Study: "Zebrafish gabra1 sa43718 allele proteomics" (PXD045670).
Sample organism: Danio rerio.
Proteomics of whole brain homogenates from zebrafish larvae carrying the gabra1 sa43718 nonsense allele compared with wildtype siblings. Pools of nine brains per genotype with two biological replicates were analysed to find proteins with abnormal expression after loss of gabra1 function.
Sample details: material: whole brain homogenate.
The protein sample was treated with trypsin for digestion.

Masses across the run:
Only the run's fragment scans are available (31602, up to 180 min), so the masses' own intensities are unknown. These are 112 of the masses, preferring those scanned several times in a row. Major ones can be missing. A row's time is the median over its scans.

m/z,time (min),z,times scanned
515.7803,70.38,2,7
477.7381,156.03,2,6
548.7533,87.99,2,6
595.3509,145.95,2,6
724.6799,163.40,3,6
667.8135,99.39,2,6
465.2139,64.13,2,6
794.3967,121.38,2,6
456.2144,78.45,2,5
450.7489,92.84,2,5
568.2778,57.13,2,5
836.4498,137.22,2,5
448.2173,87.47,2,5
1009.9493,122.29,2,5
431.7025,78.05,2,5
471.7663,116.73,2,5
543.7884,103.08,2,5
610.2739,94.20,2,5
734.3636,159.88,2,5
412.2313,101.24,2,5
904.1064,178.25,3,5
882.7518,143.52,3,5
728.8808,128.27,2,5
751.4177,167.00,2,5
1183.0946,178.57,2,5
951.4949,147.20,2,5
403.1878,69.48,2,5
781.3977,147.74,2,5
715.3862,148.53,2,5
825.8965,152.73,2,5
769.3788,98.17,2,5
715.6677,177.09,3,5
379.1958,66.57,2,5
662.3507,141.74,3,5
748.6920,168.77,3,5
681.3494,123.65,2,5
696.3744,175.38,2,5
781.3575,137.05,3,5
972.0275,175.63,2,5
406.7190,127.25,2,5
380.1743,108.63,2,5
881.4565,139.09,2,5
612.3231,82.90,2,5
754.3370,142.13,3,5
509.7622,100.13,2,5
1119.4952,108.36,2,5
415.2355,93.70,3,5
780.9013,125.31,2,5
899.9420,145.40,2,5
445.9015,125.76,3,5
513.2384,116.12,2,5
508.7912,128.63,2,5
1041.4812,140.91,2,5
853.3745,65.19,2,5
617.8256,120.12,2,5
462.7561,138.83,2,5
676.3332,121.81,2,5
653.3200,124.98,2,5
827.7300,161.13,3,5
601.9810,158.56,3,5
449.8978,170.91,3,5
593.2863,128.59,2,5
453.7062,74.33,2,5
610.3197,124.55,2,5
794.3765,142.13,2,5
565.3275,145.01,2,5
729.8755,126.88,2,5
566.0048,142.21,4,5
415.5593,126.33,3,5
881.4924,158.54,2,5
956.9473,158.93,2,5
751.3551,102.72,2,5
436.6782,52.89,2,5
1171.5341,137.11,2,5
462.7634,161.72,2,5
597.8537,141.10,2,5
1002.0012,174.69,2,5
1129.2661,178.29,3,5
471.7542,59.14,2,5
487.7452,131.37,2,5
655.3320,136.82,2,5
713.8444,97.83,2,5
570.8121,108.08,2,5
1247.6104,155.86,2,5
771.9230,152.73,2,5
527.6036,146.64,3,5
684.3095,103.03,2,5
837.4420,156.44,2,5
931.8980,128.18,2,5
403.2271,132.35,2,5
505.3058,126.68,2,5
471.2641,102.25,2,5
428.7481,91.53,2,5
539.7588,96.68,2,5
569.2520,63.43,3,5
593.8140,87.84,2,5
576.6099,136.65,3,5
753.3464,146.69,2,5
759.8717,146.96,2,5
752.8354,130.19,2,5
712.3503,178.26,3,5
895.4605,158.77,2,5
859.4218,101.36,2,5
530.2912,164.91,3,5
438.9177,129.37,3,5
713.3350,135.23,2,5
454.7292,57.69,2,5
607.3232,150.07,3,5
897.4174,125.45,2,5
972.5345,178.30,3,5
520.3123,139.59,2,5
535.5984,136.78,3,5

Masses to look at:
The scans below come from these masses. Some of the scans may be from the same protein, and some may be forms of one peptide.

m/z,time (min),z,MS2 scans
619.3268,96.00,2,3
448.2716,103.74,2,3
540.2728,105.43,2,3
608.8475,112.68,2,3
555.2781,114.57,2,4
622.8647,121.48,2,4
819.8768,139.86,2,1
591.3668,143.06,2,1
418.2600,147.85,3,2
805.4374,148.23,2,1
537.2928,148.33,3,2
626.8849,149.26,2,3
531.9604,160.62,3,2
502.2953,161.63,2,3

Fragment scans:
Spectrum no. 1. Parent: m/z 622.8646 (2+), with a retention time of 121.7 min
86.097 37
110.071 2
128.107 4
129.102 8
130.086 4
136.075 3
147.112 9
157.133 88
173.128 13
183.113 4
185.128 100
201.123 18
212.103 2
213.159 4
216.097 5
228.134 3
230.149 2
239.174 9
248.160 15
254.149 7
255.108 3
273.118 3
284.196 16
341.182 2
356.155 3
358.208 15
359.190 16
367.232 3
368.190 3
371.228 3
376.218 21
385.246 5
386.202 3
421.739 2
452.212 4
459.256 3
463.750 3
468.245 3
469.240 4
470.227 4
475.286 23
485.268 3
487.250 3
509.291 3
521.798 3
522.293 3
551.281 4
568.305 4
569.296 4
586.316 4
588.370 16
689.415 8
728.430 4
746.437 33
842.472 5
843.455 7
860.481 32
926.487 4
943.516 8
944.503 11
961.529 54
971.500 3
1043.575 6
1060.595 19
Fragment matches: y_1 +K (147.112), y_2 +T (248.160), y_3 +Q (376.218), y_4 +V (475.286), y_5 +L (588.370), y_6 +T (689.415), y_7 +G (746.437), y_8 +N (860.481), y_9 +T (961.529), y_10 +V (1060.595), b_2 +AL (185.128), b_3 +V (284.196), b_4 +T (385.246), y_1-H2O (129.102), y_1-NH3 (130.086), y_2-H2O (230.149), y_3-H2O (358.208), y_3-NH3 (359.190), y_7-H2O (728.430), y_8-H2O (842.472), y_8-NH3 (843.455), y_8-H2O 2+ (421.739), y_9-H2O (943.516), y_9-NH3 (944.503), y_10-NH3 (1043.575), y_10-H2O 2+ (521.798), y_10-NH3 2+ (522.293), b_4-H2O (367.232), a_2 (157.133), internal VT-CO (173.128), internal VT-H2O (183.113), internal VT (201.123), internal LV (213.159), internal TN (216.097), internal VQ (228.134), internal TNG-H2O (255.108), internal TNG (273.118), internal GTLV (371.228), internal NGTL (386.202), imm. L/I (86.097)
Possible identities:
* ALVTNGTLVQTK, 99%
Source protein: a variant or close relative of Histone H1-like (LOC141374966, A0AC58IZ23)

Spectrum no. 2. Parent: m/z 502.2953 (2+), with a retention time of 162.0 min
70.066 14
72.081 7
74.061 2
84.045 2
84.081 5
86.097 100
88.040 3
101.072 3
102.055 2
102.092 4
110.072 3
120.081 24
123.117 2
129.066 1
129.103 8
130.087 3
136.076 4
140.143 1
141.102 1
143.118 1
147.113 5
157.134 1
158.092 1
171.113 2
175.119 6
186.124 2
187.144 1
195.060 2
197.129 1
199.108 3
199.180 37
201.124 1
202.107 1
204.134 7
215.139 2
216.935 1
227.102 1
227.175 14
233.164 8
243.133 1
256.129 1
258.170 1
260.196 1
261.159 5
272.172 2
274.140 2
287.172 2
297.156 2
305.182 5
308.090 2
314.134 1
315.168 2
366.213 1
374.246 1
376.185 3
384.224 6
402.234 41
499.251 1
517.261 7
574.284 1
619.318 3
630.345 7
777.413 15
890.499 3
Fragment matches: y_1 +K (147.113), y_2 +G (204.134), y_3 +T (305.182), y_4 +P (402.234), y_5 +D (517.261), y_6 +L (630.345), y_7 +F (777.413), y_8 +L (890.499), b_2 +IL (227.175), b_3 +F (374.246), y_1-H2O (129.103), y_1-NH3 (130.087), y_2-H2O (186.124), y_3-H2O (287.172), y_4-H2O (384.224), y_5-H2O (499.251), a_2 (199.180), internal PT-CO (171.113), internal PT (199.108), internal LF-CO (233.164), internal PTG (256.129), internal LF (261.159), internal DPT (314.134), internal FLD (376.185), imm. P (70.066), imm. T (74.061), imm. K-NH3 (84.081), imm. L/I (86.097), imm. D (88.040), imm. F (120.081)
Possible identities:
* ILFLDPTGK, 99%
Source protein: Thioredoxin domain-containing protein 12 (txndc12, Q503D8)

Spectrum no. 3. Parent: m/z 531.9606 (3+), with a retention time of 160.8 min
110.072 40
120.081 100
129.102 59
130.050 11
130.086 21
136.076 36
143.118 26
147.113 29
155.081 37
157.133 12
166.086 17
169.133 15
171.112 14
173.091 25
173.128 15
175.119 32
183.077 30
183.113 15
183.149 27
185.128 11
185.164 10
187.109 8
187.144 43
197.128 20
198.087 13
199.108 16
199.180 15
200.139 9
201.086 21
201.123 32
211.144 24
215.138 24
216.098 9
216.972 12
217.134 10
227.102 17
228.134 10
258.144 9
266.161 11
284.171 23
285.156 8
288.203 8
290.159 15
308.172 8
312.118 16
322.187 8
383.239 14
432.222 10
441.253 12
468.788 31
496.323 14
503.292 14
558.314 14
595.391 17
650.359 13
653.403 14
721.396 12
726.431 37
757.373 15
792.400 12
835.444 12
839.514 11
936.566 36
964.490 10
Fragment matches: y_1 +K (147.113), y_2 +H (284.171), y_3 +V (383.239), y_4 +I (496.323), y_5 +V (595.391), y_6 +M (726.431), y_7 +L (839.514), y_8 +P (936.566), y_8 2+ (468.788), b_2 +EA (201.086), y_1-H2O (129.102), y_1-NH3 (130.086), y_2-H2O (266.161), b_2-H2O (183.077), b_3-H2O (312.118), a_2 (173.091), internal ASG-H2O (198.087), internal ASG (216.098), internal SGL (258.144), internal PLMV (441.253), internal PLMVIV (653.403), imm. H (110.072)
Possible identities:
* EAEASGLPLMVIVHK, 99%
Source protein: Thioredoxin domain-containing protein 12 (txndc12, Q503D8)

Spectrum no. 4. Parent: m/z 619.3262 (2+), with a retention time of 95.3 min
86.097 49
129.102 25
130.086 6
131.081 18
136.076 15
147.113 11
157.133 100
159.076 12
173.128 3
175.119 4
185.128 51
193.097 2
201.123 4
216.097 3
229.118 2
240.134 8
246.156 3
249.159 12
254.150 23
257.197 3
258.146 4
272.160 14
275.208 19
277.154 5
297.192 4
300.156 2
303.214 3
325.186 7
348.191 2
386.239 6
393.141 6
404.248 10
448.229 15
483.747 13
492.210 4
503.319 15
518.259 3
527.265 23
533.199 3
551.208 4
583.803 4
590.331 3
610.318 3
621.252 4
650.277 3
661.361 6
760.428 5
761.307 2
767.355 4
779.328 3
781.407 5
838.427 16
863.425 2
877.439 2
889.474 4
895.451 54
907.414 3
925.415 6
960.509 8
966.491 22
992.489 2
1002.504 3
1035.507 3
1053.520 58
Fragment matches: none
Possible identities: unassigned
A peptide near this m/z would explain some peaks: YLAEVATGEKR [z=2] - y_1 (175.119), b_2 (277.154), y_2 (303.214), b_3 (348.191), y_6 (661.361), y_7 (760.428), y_8 (889.474), y_9 (960.509)

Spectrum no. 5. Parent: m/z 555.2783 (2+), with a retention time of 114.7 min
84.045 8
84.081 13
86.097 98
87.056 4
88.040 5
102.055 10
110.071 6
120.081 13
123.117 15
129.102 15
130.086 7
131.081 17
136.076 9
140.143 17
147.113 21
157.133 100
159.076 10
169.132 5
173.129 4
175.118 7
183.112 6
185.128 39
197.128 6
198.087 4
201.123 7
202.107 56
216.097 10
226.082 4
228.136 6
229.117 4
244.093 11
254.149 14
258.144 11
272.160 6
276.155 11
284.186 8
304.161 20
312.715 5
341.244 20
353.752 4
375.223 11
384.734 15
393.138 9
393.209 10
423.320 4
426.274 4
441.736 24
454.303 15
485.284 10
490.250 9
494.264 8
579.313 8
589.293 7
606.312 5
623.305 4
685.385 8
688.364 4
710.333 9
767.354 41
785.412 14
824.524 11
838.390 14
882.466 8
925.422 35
Fragment matches: y_1 +K (147.113), y_2 +E (276.155), y_3 +V (375.223), y_4 +D (490.250), y_6 +GY (710.333), y_7 +G (767.354), y_8 +A (838.390), y_9 +S (925.422), b_2 +AL (185.128), b_3 +S (272.160), y_1-H2O (129.102), y_1-NH3 (130.086), y_2-H2O (258.144), b_3-H2O (254.149), a_2 (157.133), internal SA-CO (131.081), internal SA (159.076), internal LS-CO (173.129), internal LS-H2O (183.112), internal SAG-H2O (198.087), internal LS (201.123), internal SAG (216.097), internal VE (229.117), internal GGYD (393.138), imm. E-H2O (84.045), imm. K-NH3 (84.081), imm. L/I (86.097), imm. D (88.040), imm. E (102.055), imm. Y (136.076)
Possible identities:
* ALSAGGYDVEK, 99%
Source protein: Histone H1-like (LOC141374966, A0AC58IZ23)
Apparently also in the isolation window: LNPPVVADER [z=2] - y_1 (175.118), y_2 (304.161), y_5 (589.293), y_6 (688.364), y_7 (785.412), y_8 (882.466)

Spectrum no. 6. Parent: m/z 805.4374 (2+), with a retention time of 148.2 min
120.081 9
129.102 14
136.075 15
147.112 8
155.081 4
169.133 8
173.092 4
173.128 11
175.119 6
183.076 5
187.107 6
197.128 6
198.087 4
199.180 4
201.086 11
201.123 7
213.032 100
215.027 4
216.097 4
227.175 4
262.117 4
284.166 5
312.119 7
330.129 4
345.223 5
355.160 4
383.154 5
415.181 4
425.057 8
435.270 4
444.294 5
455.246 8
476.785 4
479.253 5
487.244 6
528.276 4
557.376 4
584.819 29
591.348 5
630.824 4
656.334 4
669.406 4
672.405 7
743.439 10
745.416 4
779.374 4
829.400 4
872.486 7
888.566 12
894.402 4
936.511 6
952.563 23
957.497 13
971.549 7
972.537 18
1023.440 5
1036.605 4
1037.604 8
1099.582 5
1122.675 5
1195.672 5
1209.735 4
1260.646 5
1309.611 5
Compared with scan 3, this peptide measures about 16.00 Da heavier. The peaks in common include scan 3's b_2 and y_1. Moved by the same mass, divided by the ion's charge: that scan's y_8 to 952.563, y_8 2+ to 476.785.
Fragment matches: y_1 +K (147.112), y_8 (952.563), y_8 2+ (476.785), y_10 +GL (1122.675), b_2 +EA (201.086), b_3 +E (330.129), y_1-H2O (129.102), y_8-CH4SO (888.566), b_2-H2O (183.076), b_3-H2O (312.119), b_4-H2O (383.154), a_2 (173.092)
Possible identities:
* EAEASGLPLM[Oxidation]VIVHK, 90%
Source protein: Thioredoxin domain-containing protein 12 (txndc12, Q503D8)
Apparently also in the isolation window: QLFHPEQLITGKEDAANNYAR [z=3] - y_1 (175.119), y_7 (779.374), y_8 (894.402), y_9 (1023.440), y_12 (1309.611)

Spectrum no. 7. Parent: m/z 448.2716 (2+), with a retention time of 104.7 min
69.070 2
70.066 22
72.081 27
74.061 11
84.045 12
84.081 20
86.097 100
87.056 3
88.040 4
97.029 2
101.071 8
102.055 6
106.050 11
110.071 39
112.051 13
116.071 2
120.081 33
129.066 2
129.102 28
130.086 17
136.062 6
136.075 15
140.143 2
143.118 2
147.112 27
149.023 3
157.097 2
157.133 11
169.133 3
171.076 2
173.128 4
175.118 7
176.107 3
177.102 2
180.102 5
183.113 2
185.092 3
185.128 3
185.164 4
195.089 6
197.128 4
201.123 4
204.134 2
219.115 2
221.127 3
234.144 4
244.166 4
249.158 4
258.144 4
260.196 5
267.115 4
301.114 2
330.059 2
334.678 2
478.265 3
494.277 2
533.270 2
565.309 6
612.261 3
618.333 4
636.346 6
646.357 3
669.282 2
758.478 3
Fragment matches: y_1 +K (147.112), y_2 +L (260.196), y_8 (758.478), b_2 +HG (195.089), b_5 +VSL (494.277), b_6 +A (565.309), b_7 +A (636.346), y_1-H2O (129.102), y_1-NH3 (130.086), b_7-H2O (618.333), internal GV (157.097), internal LA-CO (157.133), internal SL-CO (173.128), internal SL-H2O (183.113), internal LA (185.128), internal SL (201.123), imm. V (72.081), imm. K-NH3 (84.081), imm. L/I (86.097), imm. H (110.071)
Possible identities:
* HGVSLAALK, 99%
Source protein: Histone H1-like (LOC141374966, A0AC58IZ23)

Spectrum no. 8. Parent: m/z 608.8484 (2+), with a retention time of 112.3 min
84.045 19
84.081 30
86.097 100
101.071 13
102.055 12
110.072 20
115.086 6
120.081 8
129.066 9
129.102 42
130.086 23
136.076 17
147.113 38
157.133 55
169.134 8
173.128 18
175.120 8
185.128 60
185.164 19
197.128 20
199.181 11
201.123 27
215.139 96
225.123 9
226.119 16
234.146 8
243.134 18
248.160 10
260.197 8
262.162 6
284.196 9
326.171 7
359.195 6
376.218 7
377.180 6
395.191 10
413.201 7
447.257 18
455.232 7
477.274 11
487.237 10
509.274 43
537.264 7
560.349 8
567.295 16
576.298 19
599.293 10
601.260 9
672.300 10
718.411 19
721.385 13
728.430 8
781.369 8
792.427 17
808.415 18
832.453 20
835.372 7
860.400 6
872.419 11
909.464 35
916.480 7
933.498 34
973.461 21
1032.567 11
Fragment matches: y_1 +K (147.113), y_2 +T (248.160), y_3 +Q (376.218), y_4 +A (447.257), y_7 +GTL (718.411), y_8 +N (832.453), y_9 +T (933.498), y_10 +V (1032.567), b_2 +AL (185.128), b_3 +V (284.196), y_1-H2O (129.102), y_1-NH3 (130.086), y_3-NH3 (359.195), y_9-NH3 (916.480), a_2 (157.133), imm. Q-NH3 (84.045), imm. K-NH3 (84.081), imm. L/I (86.097), imm. Q (101.071)
Possible identities:
* ALVTNGTLAQTK, 99%
Source protein: a variant or close relative of Histone H1-like (LOC141374966, A0AC58IZ23)

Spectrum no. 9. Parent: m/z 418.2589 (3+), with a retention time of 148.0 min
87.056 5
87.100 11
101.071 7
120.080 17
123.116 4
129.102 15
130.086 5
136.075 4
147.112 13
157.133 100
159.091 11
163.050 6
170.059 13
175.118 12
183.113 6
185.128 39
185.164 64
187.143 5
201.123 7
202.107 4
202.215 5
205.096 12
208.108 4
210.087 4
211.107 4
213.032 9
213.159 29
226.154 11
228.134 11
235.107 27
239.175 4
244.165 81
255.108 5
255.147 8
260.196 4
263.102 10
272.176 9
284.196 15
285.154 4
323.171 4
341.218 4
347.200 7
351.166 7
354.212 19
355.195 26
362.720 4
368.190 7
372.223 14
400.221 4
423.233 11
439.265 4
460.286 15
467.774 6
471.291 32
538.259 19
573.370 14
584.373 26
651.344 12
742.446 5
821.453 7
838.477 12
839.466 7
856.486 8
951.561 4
Fragment matches: y_1 +K (147.112), y_2 +P (244.165), y_3 +Q (372.223), y_4 +V (471.291), y_5 +L (584.373), y_7 +GT (742.446), y_8 +N (856.486), b_2 +AL (185.128), b_3 +V (284.196), y_1-H2O (129.102), y_1-NH3 (130.086), y_2-H2O (226.154), y_3-H2O (354.212), y_3-NH3 (355.195), y_7-H2O 2+ (362.720), y_8-H2O (838.477), y_8-NH3 (839.466), y_9-H2O (951.561), a_2 (157.133), internal LV-CO (185.164), internal LV (213.159), internal LN (228.134), internal LNG (285.154), internal LVQ (341.218), imm. N (87.056), imm. Q (101.071)
Possible identities:
* ALVLNGTLVQPK, 99%
Source protein: Histone H1-like (LOC141374966, A0AC58IZ23)

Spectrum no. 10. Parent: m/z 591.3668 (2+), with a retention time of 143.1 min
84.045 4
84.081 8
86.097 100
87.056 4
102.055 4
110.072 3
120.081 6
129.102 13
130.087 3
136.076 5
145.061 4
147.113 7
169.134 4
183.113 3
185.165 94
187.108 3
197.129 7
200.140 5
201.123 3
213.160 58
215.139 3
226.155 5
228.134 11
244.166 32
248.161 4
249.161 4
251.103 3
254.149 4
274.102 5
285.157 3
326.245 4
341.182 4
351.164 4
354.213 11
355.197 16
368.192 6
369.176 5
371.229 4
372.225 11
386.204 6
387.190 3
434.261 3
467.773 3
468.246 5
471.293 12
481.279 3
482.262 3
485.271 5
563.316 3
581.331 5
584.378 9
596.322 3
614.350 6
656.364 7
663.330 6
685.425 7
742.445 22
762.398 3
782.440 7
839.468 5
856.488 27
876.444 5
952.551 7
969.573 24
Compared with scan 9, the neutral mass is about 71.04 Da lighter. Recurring here: that scan's y_1, y_2, y_3, y_4, y_5, y_7 and y_8. Shifted by that mass: scan 9's b_3 to 213.160 (b_2 here).
Fragment matches: y_1 +K (147.113), y_2 +P (244.166), y_3 +Q (372.225), y_4 +V (471.293), y_5 +L (584.378), y_6 +T (685.425), y_7 +G (742.445), y_8 +N (856.488), y_9 +L (969.573), b_2 +LV (213.160), b_3 +L (326.245), y_1-H2O (129.102), y_1-NH3 (130.087), y_2-H2O (226.155), y_3-H2O (354.213), y_3-NH3 (355.197), y_8-NH3 (839.468), y_9-NH3 (952.551), b_6-NH3 (581.331), a_2 (185.165), internal TL-H2O (197.129), internal LN-CO (200.140), internal TL (215.139), internal LN (228.134), internal LNG (285.157), internal GTLV (371.229), internal LNGT (386.204), imm. Q-NH3 (84.045), imm. K-NH3 (84.081), imm. L/I (86.097), imm. N (87.056)
Possible identities:
* LVLNGTLVQPK, 99%
Source protein: Histone H1-like (LOC141374966, A0AC58IZ23)

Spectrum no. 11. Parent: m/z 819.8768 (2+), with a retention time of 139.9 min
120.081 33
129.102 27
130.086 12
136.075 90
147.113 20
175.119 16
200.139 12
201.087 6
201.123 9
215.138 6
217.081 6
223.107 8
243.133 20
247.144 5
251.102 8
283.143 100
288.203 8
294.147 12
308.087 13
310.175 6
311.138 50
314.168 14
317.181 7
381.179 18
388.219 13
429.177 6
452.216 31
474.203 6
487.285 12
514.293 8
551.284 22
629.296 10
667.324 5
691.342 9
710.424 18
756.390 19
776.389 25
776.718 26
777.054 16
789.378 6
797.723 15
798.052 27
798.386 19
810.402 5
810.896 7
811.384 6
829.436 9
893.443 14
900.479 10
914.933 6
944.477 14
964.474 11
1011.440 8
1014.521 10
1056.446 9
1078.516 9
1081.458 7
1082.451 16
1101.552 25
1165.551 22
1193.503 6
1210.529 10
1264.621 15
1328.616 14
Fragment matches: y_1 +K (147.113), y_2 +M[Oxidation] (294.147), y_3 +S (381.179), y_4 +A (452.216), y_5 +V (551.284), y_8 +DQV (893.443), y_9 +A (964.474), y_10 +N (1078.516), y_11 +S (1165.551), y_12 +Y (1328.616), b_2 +YF (311.138), b_3 +Y (474.203), y_1-H2O (129.102), y_1-NH3 (130.086), y_3-CH4SO (317.181), y_4-CH4SO (388.219), y_5-CH4SO (487.285), y_8-CH4SO (829.436), y_9-CH4SO (900.479), y_10-CH4SO (1014.521), y_11-CH4SO (1101.552), y_12-CH4SO (1264.621), a_2 (283.143), internal YS-CO (223.107), internal YS (251.102), imm. F (120.081), imm. Y (136.075)
Possible identities:
* YFYSNADQVVASM[Oxidation]K, 99%
Source protein: Thioredoxin domain-containing protein 12 (txndc12, Q503D8)

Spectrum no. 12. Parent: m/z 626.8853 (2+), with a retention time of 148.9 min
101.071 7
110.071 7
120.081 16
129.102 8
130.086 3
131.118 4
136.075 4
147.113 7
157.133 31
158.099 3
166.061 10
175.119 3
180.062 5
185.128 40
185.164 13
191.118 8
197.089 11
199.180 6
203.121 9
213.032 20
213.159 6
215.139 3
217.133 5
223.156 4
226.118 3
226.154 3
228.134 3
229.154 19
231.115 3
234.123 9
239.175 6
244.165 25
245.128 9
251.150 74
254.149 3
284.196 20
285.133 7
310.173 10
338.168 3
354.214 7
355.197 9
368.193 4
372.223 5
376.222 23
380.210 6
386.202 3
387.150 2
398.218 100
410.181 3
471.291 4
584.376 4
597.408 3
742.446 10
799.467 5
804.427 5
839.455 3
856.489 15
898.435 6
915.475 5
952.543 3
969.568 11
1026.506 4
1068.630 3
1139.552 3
Same neutral mass as scan 9, in a different charge state. Recurring here: that scan's b_3, y_1, y_2, y_3, y_4, y_5, y_7 and y_8.
Fragment matches: y_1 +K (147.113), y_2 +P (244.165), y_3 +Q (372.223), y_4 +V (471.291), y_5 +L (584.376), y_7 +GT (742.446), y_8 +N (856.489), y_9 +L (969.568), y_10 +V (1068.630), b_2 +AL (185.128), b_3 +V (284.196), y_1-H2O (129.102), y_1-NH3 (130.086), y_2-H2O (226.154), y_3-H2O (354.214), y_3-NH3 (355.197), y_8-NH3 (839.455), y_9-NH3 (952.543), a_2 (157.133), internal LNGT (386.202), imm. Q (101.071)
Possible identities:
* ALVLNGTLVQPK, 99%
Source protein: Histone H1-like (LOC141374966, A0AC58IZ23)

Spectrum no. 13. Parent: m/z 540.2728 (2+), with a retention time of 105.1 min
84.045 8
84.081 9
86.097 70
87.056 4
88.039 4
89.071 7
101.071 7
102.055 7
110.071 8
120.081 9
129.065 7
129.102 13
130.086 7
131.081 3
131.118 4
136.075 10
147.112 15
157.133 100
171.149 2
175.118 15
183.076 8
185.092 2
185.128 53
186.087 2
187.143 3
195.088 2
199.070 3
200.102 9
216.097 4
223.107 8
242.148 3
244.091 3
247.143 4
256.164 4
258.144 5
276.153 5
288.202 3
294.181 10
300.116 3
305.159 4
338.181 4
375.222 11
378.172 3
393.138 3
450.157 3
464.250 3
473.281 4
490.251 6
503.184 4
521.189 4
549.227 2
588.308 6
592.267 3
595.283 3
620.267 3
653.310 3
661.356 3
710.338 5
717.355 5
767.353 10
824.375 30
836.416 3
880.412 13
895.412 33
Fragment matches: y_1 +K (147.112), y_2 +E (276.153), y_3 +V (375.222), y_4 +D (490.251), y_5 +Y (653.310), y_6 +G (710.338), y_7 +G (767.353), y_8 +G (824.375), y_9 +A (895.412), b_2 +AL (185.128), b_3 +A (256.164), y_1-H2O (129.102), y_1-NH3 (130.086), y_2-H2O (258.144), a_2 (157.133), internal AG-CO (101.071), internal AG (129.065), internal AGG (186.087), internal LAG (242.148), internal GGYD (393.138), imm. E-H2O (84.045), imm. K-NH3 (84.081), imm. L/I (86.097), imm. D (88.039), imm. E (102.055), imm. Y (136.075)
Possible identities:
* ALAGGGYDVEK, 99%
Source protein: a variant or close relative of Histone H1-like (LOC141374966, A0AC58IZ23)

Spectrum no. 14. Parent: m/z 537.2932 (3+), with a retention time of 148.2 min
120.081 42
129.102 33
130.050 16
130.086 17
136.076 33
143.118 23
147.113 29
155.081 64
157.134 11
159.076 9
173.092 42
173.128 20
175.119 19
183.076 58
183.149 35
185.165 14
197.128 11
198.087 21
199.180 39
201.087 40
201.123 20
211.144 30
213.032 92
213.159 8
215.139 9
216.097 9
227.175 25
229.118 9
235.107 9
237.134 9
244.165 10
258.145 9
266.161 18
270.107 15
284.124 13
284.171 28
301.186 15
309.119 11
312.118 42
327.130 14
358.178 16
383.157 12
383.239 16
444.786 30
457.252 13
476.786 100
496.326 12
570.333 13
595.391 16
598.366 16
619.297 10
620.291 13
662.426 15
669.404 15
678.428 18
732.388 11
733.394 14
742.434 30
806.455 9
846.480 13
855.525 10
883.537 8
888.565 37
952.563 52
The same neutral mass as scan 6, in a different charge state and at about the same time. Shared peaks include that scan's b_2, y_1, y_8 and y_8 2+.
Fragment matches: y_1 +K (147.113), y_2 +H (284.171), y_3 +V (383.239), y_4 +I (496.326), y_5 +V (595.391), y_6 +M[Oxidation] (742.434), y_8 +PL (952.563), y_8 2+ (476.786), b_2 +EA (201.087), y_1-H2O (129.102), y_1-NH3 (130.086), y_2-H2O (266.161), y_6-CH4SO (678.428), y_8-CH4SO (888.565), y_8-CH4SO 2+ (444.786), b_2-H2O (183.076), b_3-H2O (312.118), b_4-H2O (383.157), a_2 (173.092), internal ASG-H2O (198.087), internal ASG (216.097), internal SGL (258.145), internal PLM[Oxidation] (358.178), internal PLM[Oxidation]VI (570.333), internal PLM[Oxidation]VIV (669.404)
Possible identities:
* EAEASGLPLM[Oxidation]VIVHK, 99%
Source protein: Thioredoxin domain-containing protein 12 (txndc12, Q503D8)

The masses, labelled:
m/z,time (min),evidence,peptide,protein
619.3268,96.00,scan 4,not assigned,-
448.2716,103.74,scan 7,HGVSLAALK,Histone H1-like (A0AC58IZ23)
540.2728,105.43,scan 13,ALAGGGYDVEK,a variant or close relative of Histone H1-like (A0AC58IZ23)
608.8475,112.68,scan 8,ALVTNGTLAQTK,a variant or close relative of Histone H1-like (A0AC58IZ23)
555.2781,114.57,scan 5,ALSAGGYDVEK,Histone H1-like (A0AC58IZ23)
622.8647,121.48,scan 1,ALVTNGTLVQTK,a variant or close relative of Histone H1-like (A0AC58IZ23)
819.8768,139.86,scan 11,YFYSNADQVVASM[Oxidation]K,txndc12
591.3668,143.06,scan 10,LVLNGTLVQPK,Histone H1-like (A0AC58IZ23)
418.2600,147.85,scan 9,ALVLNGTLVQPK,Histone H1-like (A0AC58IZ23)
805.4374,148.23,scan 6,EAEASGLPLM[Oxidation]VIVHK,txndc12
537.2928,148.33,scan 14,EAEASGLPLM[Oxidation]VIVHK,txndc12
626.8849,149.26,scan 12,ALVLNGTLVQPK,Histone H1-like (A0AC58IZ23)
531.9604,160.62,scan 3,EAEASGLPLMVIVHK,txndc12
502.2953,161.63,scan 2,ILFLDPTGK,txndc12

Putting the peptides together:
- Scans 1, 5, 7, 8, 9, 10, 12 and 13: 7 peptides of Histone H1-like (LOC141374966, A0AC58IZ23) or of its close relatives.
- Scans 2, 3, 6, 11 and 14: 3 peptides of Thioredoxin domain-containing protein 12 (txndc12, Q503D8). These scans cover residues 49-63, 115-123 and 139-152 of its 172 residues.